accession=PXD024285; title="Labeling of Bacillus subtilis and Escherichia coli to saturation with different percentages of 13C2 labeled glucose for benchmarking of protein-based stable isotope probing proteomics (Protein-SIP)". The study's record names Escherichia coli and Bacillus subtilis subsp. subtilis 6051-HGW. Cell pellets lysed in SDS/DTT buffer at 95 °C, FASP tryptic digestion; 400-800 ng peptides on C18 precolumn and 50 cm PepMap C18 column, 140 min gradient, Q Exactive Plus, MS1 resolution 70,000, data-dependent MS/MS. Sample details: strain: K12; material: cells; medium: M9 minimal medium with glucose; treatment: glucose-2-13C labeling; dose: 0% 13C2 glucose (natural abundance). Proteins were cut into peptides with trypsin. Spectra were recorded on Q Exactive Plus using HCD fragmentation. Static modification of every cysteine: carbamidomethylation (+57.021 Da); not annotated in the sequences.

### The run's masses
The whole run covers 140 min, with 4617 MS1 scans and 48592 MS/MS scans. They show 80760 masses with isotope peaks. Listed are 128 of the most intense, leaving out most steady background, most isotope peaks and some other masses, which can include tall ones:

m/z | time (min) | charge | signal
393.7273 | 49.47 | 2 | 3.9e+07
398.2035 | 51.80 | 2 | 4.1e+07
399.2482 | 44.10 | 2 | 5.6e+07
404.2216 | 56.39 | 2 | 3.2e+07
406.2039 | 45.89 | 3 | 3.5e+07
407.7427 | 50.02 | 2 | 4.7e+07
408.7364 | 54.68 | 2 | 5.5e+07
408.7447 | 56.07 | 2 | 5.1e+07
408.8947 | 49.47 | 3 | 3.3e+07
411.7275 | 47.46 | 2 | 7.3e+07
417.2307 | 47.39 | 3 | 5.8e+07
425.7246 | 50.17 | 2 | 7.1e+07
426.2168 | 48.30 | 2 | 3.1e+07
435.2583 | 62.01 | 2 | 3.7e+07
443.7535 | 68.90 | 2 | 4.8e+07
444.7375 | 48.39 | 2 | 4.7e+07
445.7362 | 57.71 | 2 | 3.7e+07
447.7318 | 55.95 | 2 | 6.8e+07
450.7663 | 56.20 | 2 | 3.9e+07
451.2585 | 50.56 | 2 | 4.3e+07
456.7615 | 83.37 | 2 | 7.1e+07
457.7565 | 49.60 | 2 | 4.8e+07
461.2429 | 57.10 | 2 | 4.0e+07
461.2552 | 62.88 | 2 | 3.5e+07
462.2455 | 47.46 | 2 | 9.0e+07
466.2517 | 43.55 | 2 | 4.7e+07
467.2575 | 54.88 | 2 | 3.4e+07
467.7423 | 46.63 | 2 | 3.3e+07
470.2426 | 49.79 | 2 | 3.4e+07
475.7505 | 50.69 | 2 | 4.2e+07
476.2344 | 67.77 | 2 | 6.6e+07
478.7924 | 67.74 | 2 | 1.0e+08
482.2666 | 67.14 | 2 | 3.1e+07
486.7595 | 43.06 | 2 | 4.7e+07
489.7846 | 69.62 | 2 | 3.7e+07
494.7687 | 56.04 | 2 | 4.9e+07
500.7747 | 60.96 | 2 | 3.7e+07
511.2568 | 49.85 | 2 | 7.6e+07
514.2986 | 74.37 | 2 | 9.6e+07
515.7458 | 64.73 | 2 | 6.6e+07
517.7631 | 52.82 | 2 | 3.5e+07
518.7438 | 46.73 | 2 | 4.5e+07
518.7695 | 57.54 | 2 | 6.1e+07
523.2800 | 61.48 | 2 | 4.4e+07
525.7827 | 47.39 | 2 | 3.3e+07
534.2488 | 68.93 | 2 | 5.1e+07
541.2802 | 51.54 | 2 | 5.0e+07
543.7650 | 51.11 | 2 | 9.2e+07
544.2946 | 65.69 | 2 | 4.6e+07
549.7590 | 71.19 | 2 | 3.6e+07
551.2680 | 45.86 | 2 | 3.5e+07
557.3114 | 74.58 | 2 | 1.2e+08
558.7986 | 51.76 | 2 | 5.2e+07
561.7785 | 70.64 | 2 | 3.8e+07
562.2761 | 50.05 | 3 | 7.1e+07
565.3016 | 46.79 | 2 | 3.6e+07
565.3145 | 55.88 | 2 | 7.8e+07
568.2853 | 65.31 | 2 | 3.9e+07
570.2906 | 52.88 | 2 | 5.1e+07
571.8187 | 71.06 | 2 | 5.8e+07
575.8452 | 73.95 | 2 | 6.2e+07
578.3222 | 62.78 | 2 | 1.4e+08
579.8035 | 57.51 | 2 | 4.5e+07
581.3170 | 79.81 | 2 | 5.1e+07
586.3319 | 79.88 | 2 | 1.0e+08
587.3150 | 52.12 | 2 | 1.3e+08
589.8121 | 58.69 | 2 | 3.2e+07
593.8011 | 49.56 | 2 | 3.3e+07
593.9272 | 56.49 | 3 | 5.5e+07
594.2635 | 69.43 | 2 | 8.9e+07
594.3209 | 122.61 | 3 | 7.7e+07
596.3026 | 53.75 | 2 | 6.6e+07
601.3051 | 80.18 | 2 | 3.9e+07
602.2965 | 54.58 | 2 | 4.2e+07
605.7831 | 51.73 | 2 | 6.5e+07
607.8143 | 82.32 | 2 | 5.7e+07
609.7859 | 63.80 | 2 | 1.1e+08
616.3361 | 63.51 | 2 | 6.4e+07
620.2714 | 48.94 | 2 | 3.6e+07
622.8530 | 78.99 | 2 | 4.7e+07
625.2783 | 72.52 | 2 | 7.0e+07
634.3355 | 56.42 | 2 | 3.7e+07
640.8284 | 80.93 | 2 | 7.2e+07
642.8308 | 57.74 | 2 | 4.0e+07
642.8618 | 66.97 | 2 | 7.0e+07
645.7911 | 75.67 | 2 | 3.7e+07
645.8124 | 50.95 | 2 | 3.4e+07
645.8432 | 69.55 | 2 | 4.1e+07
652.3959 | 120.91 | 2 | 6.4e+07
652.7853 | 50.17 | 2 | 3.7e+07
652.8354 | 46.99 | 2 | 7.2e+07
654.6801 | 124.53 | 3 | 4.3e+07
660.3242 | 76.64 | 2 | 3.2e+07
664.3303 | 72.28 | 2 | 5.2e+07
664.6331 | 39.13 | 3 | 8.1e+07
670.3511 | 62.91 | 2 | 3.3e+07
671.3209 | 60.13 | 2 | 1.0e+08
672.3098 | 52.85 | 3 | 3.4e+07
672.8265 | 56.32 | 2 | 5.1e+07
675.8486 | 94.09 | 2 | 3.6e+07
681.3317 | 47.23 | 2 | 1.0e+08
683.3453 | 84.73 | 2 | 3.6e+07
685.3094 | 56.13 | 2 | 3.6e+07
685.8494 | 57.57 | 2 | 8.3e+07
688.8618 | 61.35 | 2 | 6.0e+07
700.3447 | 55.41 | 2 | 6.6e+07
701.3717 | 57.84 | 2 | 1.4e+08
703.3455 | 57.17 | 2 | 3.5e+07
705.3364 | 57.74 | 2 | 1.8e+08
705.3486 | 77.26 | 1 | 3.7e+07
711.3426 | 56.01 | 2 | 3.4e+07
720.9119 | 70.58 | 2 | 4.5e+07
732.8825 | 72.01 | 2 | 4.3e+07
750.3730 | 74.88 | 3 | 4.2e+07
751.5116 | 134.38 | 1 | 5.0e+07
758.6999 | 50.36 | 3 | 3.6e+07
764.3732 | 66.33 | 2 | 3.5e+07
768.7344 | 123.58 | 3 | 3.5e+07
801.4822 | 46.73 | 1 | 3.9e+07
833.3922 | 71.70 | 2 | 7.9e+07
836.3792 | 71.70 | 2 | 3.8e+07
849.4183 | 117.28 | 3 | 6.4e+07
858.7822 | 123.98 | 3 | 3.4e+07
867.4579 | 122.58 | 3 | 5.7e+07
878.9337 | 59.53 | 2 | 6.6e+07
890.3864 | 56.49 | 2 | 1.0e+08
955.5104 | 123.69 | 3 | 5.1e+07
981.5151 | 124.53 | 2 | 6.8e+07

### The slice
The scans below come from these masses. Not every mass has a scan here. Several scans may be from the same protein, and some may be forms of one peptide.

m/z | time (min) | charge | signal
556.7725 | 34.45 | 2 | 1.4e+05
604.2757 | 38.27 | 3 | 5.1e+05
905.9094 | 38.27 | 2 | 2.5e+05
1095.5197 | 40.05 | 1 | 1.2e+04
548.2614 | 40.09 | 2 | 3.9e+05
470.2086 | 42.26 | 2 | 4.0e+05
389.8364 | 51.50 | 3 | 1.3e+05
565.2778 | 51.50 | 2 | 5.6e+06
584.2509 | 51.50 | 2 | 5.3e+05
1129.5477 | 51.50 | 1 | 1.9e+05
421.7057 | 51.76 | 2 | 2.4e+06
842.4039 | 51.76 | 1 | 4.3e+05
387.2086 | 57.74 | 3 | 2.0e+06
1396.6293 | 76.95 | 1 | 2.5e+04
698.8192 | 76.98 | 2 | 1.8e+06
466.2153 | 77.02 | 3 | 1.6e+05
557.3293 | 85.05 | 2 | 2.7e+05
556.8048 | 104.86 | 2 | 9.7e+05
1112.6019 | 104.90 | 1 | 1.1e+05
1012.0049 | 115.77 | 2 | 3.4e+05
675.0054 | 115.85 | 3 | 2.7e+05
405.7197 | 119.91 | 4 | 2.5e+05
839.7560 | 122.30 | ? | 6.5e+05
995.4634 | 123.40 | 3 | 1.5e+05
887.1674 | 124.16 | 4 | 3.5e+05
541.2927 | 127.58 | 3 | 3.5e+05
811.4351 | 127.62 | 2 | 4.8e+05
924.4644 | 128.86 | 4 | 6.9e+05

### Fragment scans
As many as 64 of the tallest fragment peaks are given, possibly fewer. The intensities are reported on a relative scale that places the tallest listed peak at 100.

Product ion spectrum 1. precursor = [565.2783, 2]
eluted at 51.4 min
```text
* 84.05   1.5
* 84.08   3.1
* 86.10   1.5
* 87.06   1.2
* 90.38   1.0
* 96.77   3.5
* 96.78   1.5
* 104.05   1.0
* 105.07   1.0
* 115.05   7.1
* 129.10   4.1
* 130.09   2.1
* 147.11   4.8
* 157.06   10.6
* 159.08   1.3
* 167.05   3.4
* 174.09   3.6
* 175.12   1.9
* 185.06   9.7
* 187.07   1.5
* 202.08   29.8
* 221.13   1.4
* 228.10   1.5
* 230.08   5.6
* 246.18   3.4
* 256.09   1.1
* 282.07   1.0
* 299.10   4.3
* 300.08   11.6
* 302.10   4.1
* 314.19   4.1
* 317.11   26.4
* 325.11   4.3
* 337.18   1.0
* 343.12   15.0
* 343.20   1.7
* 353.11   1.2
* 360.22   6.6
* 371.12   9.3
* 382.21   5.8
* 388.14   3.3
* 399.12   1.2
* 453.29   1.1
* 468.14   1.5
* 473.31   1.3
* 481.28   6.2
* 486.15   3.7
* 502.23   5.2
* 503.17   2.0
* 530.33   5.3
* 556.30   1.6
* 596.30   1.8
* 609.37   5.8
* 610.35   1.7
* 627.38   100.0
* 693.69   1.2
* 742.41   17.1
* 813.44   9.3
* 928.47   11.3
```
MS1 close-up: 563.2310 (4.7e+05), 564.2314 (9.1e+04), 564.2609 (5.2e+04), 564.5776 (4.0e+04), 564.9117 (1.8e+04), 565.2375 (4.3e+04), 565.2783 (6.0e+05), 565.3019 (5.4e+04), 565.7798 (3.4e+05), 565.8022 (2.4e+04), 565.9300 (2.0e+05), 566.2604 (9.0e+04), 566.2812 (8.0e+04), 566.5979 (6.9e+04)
Ions assigned: 147.11 y_1 | 246.18 y_2 | 360.22 y_3 | 473.31 y_4 | 530.33 y_5 | 627.38 y_6 | 314.19 y_6 2+ | 742.41 y_7 | 813.44 y_8 | 928.47 y_9 | 202.08 b_2 | 317.11 b_3 | 388.14 b_4 | 503.17 b_5 | 129.10 y_1-H2O | 130.09 y_1-NH3 | 343.20 y_3-NH3 | 610.35 y_6-NH3 | 185.06 b_2-NH3 | 299.10 b_3-H2O | 300.08 b_3-NH3 | 371.12 b_4-NH3 | 486.15 b_5-NH3 | 174.09 a_2 | 159.08 internal DA-CO | 187.07 internal DA | 230.08 internal ND | 302.10 internal DAD | 382.21 internal PGLN | 481.28 internal PGLNV | 84.08 imm(K-NH3) | 86.10 imm(L/I) | 87.06 imm(N)
Top candidate: SNDADPGLNVK
Certainty: very high
Protein: Phosphoribosylformylglycinamidine synthase (purL, P15254)

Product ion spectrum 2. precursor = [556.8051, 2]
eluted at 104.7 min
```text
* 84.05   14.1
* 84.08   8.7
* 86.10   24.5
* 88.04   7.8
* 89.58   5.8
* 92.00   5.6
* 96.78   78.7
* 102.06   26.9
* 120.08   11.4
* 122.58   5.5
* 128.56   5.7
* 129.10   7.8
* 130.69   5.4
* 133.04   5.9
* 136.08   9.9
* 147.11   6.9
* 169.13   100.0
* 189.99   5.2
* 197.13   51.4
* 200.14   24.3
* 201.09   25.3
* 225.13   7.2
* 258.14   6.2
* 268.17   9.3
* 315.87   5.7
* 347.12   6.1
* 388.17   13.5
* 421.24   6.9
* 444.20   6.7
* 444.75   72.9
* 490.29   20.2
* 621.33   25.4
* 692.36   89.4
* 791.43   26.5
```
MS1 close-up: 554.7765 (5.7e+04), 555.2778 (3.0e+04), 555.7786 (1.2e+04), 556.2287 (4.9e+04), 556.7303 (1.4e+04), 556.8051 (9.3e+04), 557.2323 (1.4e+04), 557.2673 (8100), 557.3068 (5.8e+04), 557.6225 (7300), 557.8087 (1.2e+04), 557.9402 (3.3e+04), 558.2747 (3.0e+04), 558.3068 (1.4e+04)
Ions assigned: 147.11 y_1 | 490.29 y_4 | 621.33 y_5 | 692.36 y_6 | 791.43 y_7 | 444.75 y_8 2+ | 225.13 b_2 | 421.24 b_4 | 129.10 y_1-H2O | 258.14 y_2-H2O | 84.05 a_1 | 197.13 a_2 | 268.17 internal PVA | 84.08 imm(K-NH3) | 86.10 imm(L/I) | 102.06 imm(E)
Top candidate: (-17.03)-QIPVAMTLEK
Certainty: very high
Protein: Homoserine kinase (thrB, P00547)

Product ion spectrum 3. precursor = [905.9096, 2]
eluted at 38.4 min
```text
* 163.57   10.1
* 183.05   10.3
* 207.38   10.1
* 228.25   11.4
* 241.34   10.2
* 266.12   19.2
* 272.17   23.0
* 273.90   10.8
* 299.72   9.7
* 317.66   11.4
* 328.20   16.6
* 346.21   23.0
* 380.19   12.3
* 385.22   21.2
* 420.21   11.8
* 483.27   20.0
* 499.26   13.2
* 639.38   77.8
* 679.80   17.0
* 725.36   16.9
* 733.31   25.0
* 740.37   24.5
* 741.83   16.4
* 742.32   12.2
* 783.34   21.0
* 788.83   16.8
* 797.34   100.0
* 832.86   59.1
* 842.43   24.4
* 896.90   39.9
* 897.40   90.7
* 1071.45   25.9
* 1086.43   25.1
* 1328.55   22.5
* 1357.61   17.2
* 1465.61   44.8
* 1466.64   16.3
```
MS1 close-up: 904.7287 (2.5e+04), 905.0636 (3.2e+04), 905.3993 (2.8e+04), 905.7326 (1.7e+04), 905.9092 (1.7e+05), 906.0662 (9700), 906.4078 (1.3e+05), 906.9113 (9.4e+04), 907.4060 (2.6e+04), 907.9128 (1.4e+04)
Ions assigned: 346.21 y_3 | 483.27 y_4 | 740.37 y_6 | 385.22 b_3 | 499.26 b_4 | 725.36 b_6 | 1071.45 b_9 | 1328.55 b_11 | 1465.61 b_12 | 733.31 b_12 2+ | 797.34 b_13 2+ | 832.86 b_14 2+ | 328.20 y_3-H2O | 788.83 b_13-NH3 2+ | 896.90 precursor-H2O 2+ | 897.40 precursor-NH3 2+ | 266.12 internal HQ
Top candidate: LRDNPECADQEHQAK
Certainty: very high
Protein: Phosphoribosylformylglycinamidine synthase (purL, P15254)

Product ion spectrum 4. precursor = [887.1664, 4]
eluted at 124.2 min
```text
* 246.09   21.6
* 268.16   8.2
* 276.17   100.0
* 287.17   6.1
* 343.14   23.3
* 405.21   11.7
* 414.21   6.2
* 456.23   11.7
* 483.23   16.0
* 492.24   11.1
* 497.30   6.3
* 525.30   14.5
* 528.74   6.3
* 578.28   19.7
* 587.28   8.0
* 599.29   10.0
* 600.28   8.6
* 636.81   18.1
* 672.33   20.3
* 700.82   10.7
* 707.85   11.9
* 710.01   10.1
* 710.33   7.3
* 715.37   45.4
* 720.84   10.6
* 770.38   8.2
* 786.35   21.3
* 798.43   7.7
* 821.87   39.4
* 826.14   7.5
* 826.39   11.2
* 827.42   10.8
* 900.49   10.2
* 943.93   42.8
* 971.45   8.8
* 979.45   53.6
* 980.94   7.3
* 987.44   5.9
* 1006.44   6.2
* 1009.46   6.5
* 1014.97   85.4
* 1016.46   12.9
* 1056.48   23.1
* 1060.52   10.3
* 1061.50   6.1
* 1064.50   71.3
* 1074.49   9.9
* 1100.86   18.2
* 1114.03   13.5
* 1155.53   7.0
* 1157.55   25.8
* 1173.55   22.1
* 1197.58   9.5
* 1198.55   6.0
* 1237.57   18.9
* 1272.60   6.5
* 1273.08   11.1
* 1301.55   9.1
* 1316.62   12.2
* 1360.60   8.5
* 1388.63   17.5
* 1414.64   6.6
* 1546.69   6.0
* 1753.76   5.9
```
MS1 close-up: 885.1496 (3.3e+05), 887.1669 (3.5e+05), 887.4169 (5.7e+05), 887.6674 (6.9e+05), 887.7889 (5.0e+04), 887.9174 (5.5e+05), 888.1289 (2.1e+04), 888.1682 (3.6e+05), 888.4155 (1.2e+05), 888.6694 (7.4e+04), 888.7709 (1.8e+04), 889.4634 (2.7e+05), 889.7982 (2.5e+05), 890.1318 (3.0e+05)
Ions assigned: 276.17 y_2 | 715.37 y_6 | 900.49 y_8 | 1060.52 y_9 | 1197.58 y_10 | 599.29 y_10 2+ | 720.84 y_12 2+ | 786.35 y_13 2+ | 821.87 y_14 2+ | 943.93 y_16 2+ | 979.45 y_17 2+ | 1014.97 y_18 2+ | 1064.50 y_19 2+ | 710.01 y_19 3+ | 1114.03 y_20 2+ | 1157.55 y_21 2+ | 1237.57 y_22 2+ | 1273.08 y_23 2+ | 1388.63 y_26 2+ | 1100.86 y_32 3+ | 246.09 b_2 | 343.14 b_3 | 456.23 b_4 | 600.28 b_6 | 770.38 b_8 | 1301.55 b_14-H2O | 268.16 internal PIG | 525.30 internal PIGSGL
Top candidate: NMPIGSGLGSSACSVVAALMAMNEHCGKPLNDTR
Certainty: very high
Protein: Homoserine kinase (thrB, P00547)

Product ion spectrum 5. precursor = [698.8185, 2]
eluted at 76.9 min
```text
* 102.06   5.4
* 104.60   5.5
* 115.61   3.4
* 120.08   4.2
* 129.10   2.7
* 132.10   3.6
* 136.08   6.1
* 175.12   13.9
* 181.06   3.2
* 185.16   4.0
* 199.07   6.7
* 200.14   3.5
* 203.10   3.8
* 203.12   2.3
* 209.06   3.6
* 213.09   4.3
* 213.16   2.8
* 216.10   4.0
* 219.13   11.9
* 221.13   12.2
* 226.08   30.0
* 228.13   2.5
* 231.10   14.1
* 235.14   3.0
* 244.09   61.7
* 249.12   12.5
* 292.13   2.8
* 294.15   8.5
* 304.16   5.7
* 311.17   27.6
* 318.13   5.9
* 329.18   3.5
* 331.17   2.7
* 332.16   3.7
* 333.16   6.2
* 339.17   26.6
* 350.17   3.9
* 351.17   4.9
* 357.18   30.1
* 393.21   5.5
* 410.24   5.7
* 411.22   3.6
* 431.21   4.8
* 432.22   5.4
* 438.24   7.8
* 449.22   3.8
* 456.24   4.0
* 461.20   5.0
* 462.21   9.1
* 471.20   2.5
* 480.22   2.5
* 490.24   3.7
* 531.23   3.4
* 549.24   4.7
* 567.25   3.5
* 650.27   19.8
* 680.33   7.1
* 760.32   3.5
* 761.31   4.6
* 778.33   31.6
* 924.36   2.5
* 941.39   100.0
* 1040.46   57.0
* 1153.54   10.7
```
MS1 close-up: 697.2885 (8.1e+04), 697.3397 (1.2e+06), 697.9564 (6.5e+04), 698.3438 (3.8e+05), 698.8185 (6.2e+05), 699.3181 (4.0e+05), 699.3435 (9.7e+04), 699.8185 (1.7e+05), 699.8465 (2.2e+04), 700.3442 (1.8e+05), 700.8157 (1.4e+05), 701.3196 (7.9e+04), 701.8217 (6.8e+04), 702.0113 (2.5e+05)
Ions assigned: 175.12 y_1 | 304.16 y_2 | 490.24 y_3 | 650.27 y_4 | 778.33 y_5 | 941.39 y_6 | 471.20 y_6 2+ | 1040.46 y_7 | 1153.54 y_8 | 244.09 b_2 | 357.18 b_3 | 456.24 b_4 | 760.32 y_5-H2O | 761.31 y_5-NH3 | 924.36 y_6-NH3 | 226.08 b_2-H2O | 339.17 b_3-H2O | 438.24 b_4-H2O | 102.06 a_1 | 216.10 a_2 | 329.18 a_3 | 185.16 internal IV-CO | 200.14 internal NI-CO | 213.16 internal IV | 228.13 internal NI | 292.13 internal YQ | 136.08 imm(Y)
Top candidate: ENIVYQCWER
Certainty: very high
Protein: Homoserine kinase (thrB, P00547)

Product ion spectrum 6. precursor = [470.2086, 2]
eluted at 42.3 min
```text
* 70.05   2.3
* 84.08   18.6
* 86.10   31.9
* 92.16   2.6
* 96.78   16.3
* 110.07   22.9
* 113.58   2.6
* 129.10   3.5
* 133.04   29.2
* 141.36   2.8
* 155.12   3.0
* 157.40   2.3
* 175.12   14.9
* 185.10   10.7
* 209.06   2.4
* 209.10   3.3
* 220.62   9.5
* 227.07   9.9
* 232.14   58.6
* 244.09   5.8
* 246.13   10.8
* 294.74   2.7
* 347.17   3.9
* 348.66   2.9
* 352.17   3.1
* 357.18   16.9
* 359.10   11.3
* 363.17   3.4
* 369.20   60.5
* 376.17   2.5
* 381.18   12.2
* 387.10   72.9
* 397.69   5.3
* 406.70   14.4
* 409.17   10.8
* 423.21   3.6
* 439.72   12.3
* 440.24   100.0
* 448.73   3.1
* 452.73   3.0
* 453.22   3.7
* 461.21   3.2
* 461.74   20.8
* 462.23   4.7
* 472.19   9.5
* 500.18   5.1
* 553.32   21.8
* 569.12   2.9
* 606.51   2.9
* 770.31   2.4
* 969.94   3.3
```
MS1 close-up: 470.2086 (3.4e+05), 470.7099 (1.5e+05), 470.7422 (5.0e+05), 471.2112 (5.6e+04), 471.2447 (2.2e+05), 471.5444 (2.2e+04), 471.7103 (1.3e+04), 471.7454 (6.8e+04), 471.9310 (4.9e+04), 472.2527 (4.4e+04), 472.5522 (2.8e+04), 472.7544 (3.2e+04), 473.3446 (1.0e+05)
Ions assigned: 175.12 y_1 | 232.14 y_2 | 369.20 y_3 | 440.24 y_4 | 220.62 y_4 2+ | 553.32 y_5 | 357.18 y_6 2+ | 227.07 b_2 | 387.10 b_3 | 500.18 b_4 | 352.17 y_3-NH3 | 423.21 y_4-NH3 | 348.66 y_6-NH3 2+ | 209.06 b_2-H2O | 359.10 a_3 | 472.19 a_4 | 461.21 precursor-H2O 2+ | 209.10 internal AH | 86.10 imm(L/I) | 110.07 imm(H) | 133.04 imm(C(cam))
Top candidate: (-17.03)-QDCIAHGR
Certainty: very high
Protein: Homoserine kinase (thrB, P00547)

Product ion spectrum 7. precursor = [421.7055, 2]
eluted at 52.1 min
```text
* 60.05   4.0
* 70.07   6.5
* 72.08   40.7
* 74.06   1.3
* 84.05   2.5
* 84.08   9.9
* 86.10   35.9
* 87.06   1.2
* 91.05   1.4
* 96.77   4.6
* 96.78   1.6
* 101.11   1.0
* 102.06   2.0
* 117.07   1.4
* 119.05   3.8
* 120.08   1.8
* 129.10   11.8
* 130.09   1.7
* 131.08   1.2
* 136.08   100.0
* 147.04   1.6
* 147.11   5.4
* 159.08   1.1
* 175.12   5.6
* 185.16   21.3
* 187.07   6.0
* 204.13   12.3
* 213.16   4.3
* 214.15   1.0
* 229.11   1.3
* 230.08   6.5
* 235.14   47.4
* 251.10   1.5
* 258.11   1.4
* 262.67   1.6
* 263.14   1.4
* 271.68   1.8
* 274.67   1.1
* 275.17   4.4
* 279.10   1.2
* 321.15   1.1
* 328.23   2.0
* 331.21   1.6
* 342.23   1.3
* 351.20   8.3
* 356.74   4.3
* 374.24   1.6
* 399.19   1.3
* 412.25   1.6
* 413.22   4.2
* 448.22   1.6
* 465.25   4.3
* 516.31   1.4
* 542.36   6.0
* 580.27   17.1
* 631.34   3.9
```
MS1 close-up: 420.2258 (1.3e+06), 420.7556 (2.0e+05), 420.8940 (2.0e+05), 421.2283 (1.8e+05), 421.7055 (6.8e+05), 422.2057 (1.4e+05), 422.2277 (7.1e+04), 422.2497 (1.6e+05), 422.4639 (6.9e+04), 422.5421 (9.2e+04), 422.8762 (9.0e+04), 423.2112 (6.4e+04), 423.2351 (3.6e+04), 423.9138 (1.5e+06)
Ions assigned: 147.11 y_1 | 204.13 y_2 | 351.20 y_3 | 465.25 y_4 | 580.27 y_5 | 263.14 b_2 | 129.10 y_1-H2O | 130.09 y_1-NH3 | 448.22 y_4-NH3 | 235.14 a_2 | 230.08 internal DN | 72.08 imm(V) | 84.08 imm(K-NH3) | 87.06 imm(N) | 101.11 imm(K) | 120.08 imm(F) | 136.08 imm(Y)
Top candidate: YVDNFGK
Certainty: very high
Protein: Phosphoribosylformylglycinamidine synthase (purL, P15254)
Further peaks fit a co-eluting peptide: VLDAAVAGK, charge 2, m/z 422.25; its peaks: 213.16 b_2 | 275.17 y_3 | 374.24 y_4 | 516.31 y_6 | 631.34 y_7

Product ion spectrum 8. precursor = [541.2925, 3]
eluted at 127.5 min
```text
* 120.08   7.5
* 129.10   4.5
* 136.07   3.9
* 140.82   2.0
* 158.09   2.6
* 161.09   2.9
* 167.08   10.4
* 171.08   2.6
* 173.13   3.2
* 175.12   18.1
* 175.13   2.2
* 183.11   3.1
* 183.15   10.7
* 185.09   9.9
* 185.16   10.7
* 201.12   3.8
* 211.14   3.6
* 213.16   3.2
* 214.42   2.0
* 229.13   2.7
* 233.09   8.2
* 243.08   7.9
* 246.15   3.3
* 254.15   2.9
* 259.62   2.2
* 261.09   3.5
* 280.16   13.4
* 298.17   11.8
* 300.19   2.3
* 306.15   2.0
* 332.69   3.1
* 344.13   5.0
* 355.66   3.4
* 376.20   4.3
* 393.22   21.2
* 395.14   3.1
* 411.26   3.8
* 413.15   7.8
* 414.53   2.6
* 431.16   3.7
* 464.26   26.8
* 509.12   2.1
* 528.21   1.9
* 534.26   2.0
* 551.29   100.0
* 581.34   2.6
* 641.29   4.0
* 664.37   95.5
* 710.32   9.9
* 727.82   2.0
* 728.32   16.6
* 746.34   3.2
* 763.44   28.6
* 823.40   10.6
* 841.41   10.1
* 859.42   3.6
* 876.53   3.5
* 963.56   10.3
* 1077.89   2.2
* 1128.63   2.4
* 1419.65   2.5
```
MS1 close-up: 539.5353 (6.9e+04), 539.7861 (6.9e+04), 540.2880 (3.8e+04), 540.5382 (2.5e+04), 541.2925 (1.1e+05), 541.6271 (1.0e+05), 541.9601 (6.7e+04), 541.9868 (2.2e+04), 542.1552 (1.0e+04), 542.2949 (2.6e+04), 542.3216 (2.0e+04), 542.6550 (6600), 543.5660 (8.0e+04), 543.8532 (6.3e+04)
Ions assigned: 175.12 y_1 | 246.15 y_2 | 393.22 y_3 | 464.26 y_4 | 551.29 y_5 | 664.37 y_6 | 332.69 y_6 2+ | 763.44 y_7 | 876.53 y_8 | 963.56 y_9 | 261.09 b_2 | 746.34 b_7 | 859.42 b_8 | 158.09 y_1-NH3 | 229.13 y_2-NH3 | 376.20 y_3-NH3 | 534.26 y_5-NH3 | 243.08 b_2-H2O | 344.13 b_3-H2O | 431.16 b_4-H2O | 528.21 b_5-H2O | 641.29 b_6-H2O | 728.32 b_7-H2O | 841.41 b_8-H2O | 233.09 a_2 | 167.08 internal SP-H2O | 173.13 internal LS-CO | 183.11 internal LS-H2O | 183.15 internal PL-CO | 185.09 internal SP | 185.16 internal LV-CO | 201.12 internal LS | 211.14 internal PL | 213.16 internal LV | 280.16 internal SPL-H2O | 298.17 internal SPL | 300.19 internal SLV | 306.15 internal SAF | 411.26 internal PLSL | 120.08 imm(F)
Top candidate: EMTSPLSLVISAFAR
Certainty: very high
Protein: Phosphoribosylformylglycinamidine synthase (purL, P15254)

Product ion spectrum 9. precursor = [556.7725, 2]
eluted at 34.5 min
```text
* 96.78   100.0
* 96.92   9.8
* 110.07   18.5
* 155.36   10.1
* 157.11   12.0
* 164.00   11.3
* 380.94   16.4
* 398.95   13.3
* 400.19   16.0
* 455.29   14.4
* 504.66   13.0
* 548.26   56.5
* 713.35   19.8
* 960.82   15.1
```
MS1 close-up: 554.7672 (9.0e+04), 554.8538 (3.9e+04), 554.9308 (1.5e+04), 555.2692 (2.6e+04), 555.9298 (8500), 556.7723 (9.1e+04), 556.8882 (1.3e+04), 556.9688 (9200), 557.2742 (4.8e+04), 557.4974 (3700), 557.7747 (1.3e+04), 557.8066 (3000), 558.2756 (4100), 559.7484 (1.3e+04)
Ions assigned: 713.35 y_6 | 400.19 b_3 | 157.11 y_1-H2O | 548.26 precursor-NH3 2+ | 110.07 imm(H)
Top candidate: RQDCIAHGR
Certainty: low
Protein: Homoserine kinase (thrB, P00547), if the peptide is right

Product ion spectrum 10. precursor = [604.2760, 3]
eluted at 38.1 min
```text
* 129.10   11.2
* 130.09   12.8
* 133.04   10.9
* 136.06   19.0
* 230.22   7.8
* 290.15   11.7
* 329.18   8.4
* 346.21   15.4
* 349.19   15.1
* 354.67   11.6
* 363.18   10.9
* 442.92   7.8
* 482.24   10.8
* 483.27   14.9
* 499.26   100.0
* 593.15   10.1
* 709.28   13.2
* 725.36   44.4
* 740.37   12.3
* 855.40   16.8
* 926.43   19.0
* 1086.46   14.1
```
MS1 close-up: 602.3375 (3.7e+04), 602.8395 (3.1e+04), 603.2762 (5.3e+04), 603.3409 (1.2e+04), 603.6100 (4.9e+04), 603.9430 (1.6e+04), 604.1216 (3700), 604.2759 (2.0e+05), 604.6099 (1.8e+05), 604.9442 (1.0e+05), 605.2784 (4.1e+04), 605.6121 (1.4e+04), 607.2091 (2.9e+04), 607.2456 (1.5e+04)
The same neutral mass as scan 3, at another charge and at about the same time. Recurring here: scan 3's b_4, b_6, y_3, y_4 and y_6.
Ions assigned: 346.21 y_3 | 483.27 y_4 | 740.37 y_6 | 855.40 y_7 | 926.43 y_8 | 1086.46 y_9 | 499.26 b_4 | 725.36 b_6 | 363.18 b_6 2+ | 129.10 y_1-H2O | 130.09 y_1-NH3 | 329.18 y_3-NH3 | 482.24 b_4-NH3 | 290.15 b_5-NH3 2+ | 354.67 b_6-NH3 2+ | 133.04 imm(C(cam))
Top candidate: LRDNPECADQEHQAK
Certainty: very high
Protein: Phosphoribosylformylglycinamidine synthase (purL, P15254)

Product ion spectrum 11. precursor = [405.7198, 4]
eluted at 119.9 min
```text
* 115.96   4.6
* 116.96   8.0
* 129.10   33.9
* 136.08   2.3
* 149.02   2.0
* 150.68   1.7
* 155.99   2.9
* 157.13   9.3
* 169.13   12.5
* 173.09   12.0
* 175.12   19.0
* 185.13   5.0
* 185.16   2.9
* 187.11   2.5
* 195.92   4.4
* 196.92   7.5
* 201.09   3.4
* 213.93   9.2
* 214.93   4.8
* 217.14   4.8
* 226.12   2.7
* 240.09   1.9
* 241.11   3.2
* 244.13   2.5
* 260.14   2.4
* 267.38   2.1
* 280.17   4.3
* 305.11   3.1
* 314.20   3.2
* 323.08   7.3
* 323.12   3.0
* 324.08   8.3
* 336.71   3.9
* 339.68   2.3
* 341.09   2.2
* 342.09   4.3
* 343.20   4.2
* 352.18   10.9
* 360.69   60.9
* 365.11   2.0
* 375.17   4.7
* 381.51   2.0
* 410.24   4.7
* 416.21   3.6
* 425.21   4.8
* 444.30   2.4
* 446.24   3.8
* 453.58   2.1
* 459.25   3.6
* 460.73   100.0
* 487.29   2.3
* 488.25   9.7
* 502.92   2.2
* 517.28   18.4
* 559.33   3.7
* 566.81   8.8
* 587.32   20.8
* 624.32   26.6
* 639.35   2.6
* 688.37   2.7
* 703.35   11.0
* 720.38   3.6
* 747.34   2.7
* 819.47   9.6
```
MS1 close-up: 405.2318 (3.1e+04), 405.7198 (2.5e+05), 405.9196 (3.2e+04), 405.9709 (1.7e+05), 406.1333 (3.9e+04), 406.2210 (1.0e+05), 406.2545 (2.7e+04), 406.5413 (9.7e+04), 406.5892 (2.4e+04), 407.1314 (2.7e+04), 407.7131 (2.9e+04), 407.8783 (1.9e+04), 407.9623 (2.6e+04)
Ions assigned: 175.12 y_1 | 720.38 y_5 | 360.69 y_5 2+ | 425.21 y_6 2+ | 460.73 y_7 2+ | 517.28 y_8 2+ | 566.81 y_9 2+ | 624.32 y_10 2+ | 688.37 y_11 2+ | 459.25 y_11 3+ | 488.25 b_4 | 587.32 b_5 | 703.35 y_5-NH3 | 352.18 y_5-NH3 2+ | 416.21 y_6-H2O 2+ | 217.14 a_2 | 559.33 a_5 | 157.13 internal IA-CO | 173.09 internal AE-CO | 185.13 internal IA | 201.09 internal AE | 244.13 internal KD | 260.14 internal MK | 343.20 internal KDV | 375.17 internal MKD | 136.08 imm(Y)
Top candidate: LMKDVIAEPYRER
Certainty: very high
Protein: Homoserine kinase (thrB, P00547)

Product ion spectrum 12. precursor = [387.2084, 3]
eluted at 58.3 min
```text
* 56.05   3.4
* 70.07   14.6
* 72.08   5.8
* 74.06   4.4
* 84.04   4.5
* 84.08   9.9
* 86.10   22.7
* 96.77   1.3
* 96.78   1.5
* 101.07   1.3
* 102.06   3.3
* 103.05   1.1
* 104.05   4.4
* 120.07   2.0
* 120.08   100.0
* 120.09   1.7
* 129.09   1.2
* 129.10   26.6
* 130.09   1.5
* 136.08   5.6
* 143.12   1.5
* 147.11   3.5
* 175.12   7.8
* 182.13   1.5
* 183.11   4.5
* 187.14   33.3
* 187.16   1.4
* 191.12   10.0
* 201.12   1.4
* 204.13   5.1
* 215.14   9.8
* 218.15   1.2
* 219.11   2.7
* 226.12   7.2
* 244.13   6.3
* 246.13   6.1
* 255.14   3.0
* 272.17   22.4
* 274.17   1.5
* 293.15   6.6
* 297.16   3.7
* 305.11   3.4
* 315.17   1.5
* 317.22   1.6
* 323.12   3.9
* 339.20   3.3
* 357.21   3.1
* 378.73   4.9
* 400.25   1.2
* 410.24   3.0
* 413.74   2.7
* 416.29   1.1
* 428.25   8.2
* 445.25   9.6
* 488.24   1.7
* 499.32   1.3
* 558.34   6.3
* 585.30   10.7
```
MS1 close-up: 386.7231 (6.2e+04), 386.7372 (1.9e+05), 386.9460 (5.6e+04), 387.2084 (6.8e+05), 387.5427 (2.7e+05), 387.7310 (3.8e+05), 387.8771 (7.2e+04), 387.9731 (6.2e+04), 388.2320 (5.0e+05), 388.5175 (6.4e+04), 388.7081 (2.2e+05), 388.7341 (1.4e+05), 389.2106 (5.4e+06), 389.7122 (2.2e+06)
Ions assigned: 175.12 y_1 | 272.17 y_2 | 488.24 y_4 | 585.30 y_5 | 293.15 y_5 2+ | 413.74 y_7 2+ | 219.11 b_2 | 255.14 y_2-NH3 | 191.12 a_2 | 244.13 internal DK | 315.17 internal ADK | 357.21 internal DKL | 428.25 internal ADKL | 70.07 imm(P) | 84.04 imm(E-H2O) | 84.08 imm(K-NH3) | 86.10 imm(L/I) | 102.06 imm(E) | 120.08 imm(F)
Top candidate: FADKLPSEPR
Certainty: very high
Protein: Homoserine kinase (thrB, P00547)

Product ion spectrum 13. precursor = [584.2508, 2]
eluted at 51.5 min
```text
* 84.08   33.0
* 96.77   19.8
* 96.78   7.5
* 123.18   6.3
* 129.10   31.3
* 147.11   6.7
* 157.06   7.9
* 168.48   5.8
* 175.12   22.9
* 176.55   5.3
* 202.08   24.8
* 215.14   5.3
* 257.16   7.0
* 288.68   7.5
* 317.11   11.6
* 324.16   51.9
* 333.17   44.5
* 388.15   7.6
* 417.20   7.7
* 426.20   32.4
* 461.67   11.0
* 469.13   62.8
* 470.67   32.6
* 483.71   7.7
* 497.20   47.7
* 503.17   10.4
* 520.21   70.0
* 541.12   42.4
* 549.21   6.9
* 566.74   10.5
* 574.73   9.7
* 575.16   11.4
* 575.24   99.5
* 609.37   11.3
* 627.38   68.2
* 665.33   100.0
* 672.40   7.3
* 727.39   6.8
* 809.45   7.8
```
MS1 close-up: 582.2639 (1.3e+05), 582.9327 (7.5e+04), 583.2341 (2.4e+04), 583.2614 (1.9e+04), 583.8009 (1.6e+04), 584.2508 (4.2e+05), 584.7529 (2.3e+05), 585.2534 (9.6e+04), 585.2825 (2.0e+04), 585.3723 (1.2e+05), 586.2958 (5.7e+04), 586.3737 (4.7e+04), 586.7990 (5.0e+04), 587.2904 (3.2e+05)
Relative to scan 1, the neutral mass is about 37.95 Da heavier. Recurring here: scan 1's b_2, b_3, b_4, y_1 and y_6. Moved by the same mass: that scan's b_5 to 541.12.
Ions assigned: 147.11 y_1 | 627.38 y_6 | 426.20 y_8 2+ | 483.71 y_9 2+ | 202.08 b_2 | 317.11 b_3 | 388.15 b_4 | 541.12 b_5 | 129.10 y_1-H2O | 417.20 y_8-H2O 2+ | 575.24 precursor-H2O 2+ | 84.08 imm(K-NH3)
Top candidate: SNDADPGLNVK plus a calcium ion in place of two protons (+37.947 Da), site not determined
Certainty: high
Protein: Phosphoribosylformylglycinamidine synthase (purL, P15254)

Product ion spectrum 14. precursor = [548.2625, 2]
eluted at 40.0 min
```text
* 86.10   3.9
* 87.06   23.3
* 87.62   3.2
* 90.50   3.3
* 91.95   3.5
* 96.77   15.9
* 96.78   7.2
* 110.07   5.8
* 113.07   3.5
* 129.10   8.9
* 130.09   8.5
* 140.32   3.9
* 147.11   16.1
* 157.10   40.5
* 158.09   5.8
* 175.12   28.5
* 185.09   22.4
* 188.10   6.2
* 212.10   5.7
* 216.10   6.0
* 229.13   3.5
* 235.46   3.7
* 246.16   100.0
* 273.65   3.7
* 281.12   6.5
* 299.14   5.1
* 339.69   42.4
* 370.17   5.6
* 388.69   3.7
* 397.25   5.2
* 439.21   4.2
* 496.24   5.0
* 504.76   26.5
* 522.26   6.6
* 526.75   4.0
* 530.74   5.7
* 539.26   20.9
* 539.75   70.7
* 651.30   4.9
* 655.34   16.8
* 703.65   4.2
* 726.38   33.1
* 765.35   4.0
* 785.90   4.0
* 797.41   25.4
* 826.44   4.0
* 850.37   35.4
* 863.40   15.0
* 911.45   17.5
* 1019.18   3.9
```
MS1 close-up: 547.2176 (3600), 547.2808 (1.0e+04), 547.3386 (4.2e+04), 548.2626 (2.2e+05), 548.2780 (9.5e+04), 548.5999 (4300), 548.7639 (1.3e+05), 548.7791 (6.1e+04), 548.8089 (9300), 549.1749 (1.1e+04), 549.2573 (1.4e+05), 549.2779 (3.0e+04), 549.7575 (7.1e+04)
Ions assigned: 175.12 y_1 | 246.16 y_2 | 522.26 y_4 | 339.69 y_5 2+ | 216.10 b_2 | 850.37 b_7 | 158.09 y_1-NH3 | 229.13 y_2-NH3 | 388.69 y_6-NH3 2+ | 863.40 y_7-NH3 | 87.06 a_1 | 188.10 a_2 | 539.26 precursor-H2O 2+ | 539.75 precursor-NH3 2+
Top candidate: NTSDRFEAR
Certainty: high
Protein: Phosphoribosylformylglycinamidine synthase (purL, P15254)

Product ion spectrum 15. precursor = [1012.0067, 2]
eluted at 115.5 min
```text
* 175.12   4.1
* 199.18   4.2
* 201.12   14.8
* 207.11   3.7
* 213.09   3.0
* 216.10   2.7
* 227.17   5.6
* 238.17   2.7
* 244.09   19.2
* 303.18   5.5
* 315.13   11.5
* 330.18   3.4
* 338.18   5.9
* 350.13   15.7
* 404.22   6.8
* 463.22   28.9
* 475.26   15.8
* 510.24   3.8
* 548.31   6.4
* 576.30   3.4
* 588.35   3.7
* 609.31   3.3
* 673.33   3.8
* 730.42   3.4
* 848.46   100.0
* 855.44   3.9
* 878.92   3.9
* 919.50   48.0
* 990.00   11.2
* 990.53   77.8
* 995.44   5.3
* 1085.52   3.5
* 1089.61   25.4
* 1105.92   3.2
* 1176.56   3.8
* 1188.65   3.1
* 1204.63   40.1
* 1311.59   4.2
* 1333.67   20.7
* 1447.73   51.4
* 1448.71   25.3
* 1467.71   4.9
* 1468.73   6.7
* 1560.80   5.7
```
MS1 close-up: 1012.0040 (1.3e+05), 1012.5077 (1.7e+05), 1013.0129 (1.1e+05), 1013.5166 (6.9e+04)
Ions assigned: 175.12 y_1 | 303.18 y_3 | 404.22 y_4 | 475.26 y_5 | 588.35 y_6 | 848.46 y_8 | 919.50 y_9 | 990.53 y_10 | 1089.61 y_11 | 1204.63 y_12 | 1333.67 y_13 | 1447.73 y_14 | 1560.80 y_15 | 201.12 b_2 | 463.22 b_4 | 576.30 b_5 | 330.18 b_3-H2O | 548.31 a_5 | 216.10 internal NE-CO | 244.09 internal NE | 350.13 internal SFD
Top candidate: LSFDINEDVAAPYIATGAR
Certainty: very high
Protein: Phosphoribosylformylglycinamidine synthase (purL, P15254)

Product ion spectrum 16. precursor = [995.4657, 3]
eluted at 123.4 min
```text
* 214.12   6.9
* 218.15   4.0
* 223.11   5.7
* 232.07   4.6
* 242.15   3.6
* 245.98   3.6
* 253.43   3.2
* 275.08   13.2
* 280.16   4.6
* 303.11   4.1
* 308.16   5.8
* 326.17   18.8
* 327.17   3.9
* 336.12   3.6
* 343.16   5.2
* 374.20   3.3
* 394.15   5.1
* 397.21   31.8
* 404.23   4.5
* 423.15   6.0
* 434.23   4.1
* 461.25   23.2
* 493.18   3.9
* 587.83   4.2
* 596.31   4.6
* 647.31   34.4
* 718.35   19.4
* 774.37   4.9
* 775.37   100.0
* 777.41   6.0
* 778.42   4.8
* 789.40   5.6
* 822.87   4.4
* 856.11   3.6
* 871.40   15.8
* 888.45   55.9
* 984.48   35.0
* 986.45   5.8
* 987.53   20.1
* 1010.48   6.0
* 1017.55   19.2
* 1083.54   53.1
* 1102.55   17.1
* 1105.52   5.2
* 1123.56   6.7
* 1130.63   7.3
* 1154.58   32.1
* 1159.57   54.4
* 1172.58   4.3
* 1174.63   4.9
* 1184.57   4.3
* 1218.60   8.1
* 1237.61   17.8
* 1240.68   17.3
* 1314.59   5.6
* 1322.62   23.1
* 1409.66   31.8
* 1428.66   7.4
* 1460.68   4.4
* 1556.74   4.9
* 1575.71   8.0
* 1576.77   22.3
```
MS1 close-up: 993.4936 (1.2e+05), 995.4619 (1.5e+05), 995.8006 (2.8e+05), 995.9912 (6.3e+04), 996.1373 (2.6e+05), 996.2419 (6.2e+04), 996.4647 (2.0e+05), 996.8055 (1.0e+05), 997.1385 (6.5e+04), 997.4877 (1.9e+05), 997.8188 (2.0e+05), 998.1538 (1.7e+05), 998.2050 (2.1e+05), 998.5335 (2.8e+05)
Ions assigned: 218.15 y_2 | 404.23 y_3 | 461.25 y_4 | 647.31 y_6 | 718.35 y_7 | 775.37 y_8 | 888.45 y_9 | 987.53 y_10 | 1102.55 y_11 | 1159.57 y_12 | 1322.62 y_13 | 1409.66 y_14 | 1556.74 y_15 | 871.40 b_8 | 984.48 b_9 | 1083.54 b_10 | 1154.58 b_11 | 1314.59 b_12 | 1428.66 b_14 | 1575.71 b_15 | 1105.52 b_21 2+ | 822.87 b_16-H2O 2+ | 232.07 internal AC | 242.15 internal LGA | 275.08 internal CGG | 336.12 internal YGD | 423.15 internal SYGD
Top candidate: TGLEDFHALVACGGFSYGDVLGAGEGWAK
Certainty: very high
Protein: Phosphoribosylformylglycinamidine synthase (purL, P15254)

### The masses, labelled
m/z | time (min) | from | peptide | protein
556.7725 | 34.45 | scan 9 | RQDCIAHGR (uncertain) | thrB, if the peptide is right
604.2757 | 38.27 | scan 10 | LRDNPECADQEHQAK | purL
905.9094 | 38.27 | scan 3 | LRDNPECADQEHQAK | purL
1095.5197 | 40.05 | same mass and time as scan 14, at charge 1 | NTSDRFEAR | purL
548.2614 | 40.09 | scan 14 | NTSDRFEAR | purL
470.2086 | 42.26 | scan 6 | (-17.03)-QDCIAHGR | thrB
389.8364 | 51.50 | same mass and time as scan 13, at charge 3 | SNDADPGLNVK, carrying a calcium ion in place of two protons (+37.947 Da) at an undetermined site | purL
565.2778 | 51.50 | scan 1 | SNDADPGLNVK | purL
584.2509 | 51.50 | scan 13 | SNDADPGLNVK plus a calcium ion in place of two protons (+37.947 Da), site not determined | purL
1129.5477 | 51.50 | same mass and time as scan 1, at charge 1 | SNDADPGLNVK | purL
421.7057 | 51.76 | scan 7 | YVDNFGK | purL
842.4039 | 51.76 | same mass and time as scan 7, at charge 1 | YVDNFGK | purL
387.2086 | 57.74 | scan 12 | FADKLPSEPR | thrB
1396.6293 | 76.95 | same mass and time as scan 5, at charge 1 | ENIVYQCWER | thrB
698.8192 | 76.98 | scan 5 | ENIVYQCWER | thrB
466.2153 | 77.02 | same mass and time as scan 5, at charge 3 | ENIVYQCWER | thrB
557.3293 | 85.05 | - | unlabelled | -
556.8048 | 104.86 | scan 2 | (-17.03)-QIPVAMTLEK | thrB
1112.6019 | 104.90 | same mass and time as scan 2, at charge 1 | (-17.03)-QIPVAMTLEK | thrB
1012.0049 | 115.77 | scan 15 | LSFDINEDVAAPYIATGAR | purL
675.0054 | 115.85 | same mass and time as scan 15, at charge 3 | LSFDINEDVAAPYIATGAR | purL
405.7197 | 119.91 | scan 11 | LMKDVIAEPYRER | thrB
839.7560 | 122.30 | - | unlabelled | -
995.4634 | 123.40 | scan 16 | TGLEDFHALVACGGFSYGDVLGAGEGWAK | purL
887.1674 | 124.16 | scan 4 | NMPIGSGLGSSACSVVAALMAMNEHCGKPLNDTR | thrB
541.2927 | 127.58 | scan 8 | EMTSPLSLVISAFAR | purL
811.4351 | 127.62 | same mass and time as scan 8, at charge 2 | EMTSPLSLVISAFAR | purL
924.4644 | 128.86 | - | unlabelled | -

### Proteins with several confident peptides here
- Scans 1, 3, 7, 8, 10, 13, 14, 15 and 16: 7 peptides of Phosphoribosylformylglycinamidine synthase (purL, P15254). These scans cover residues 793-807, 995-1039, 1080-1108, 1160-1168 and 1222-1228 of its 1295 residues.
- Scans 2, 4, 5, 6, 11 and 12: 6 peptides of Homoserine kinase (thrB, P00547). These scans cover residues 52-71, 79-122, 198-205 and 225-237 of its 310 residues. Scan 9 may belong here too.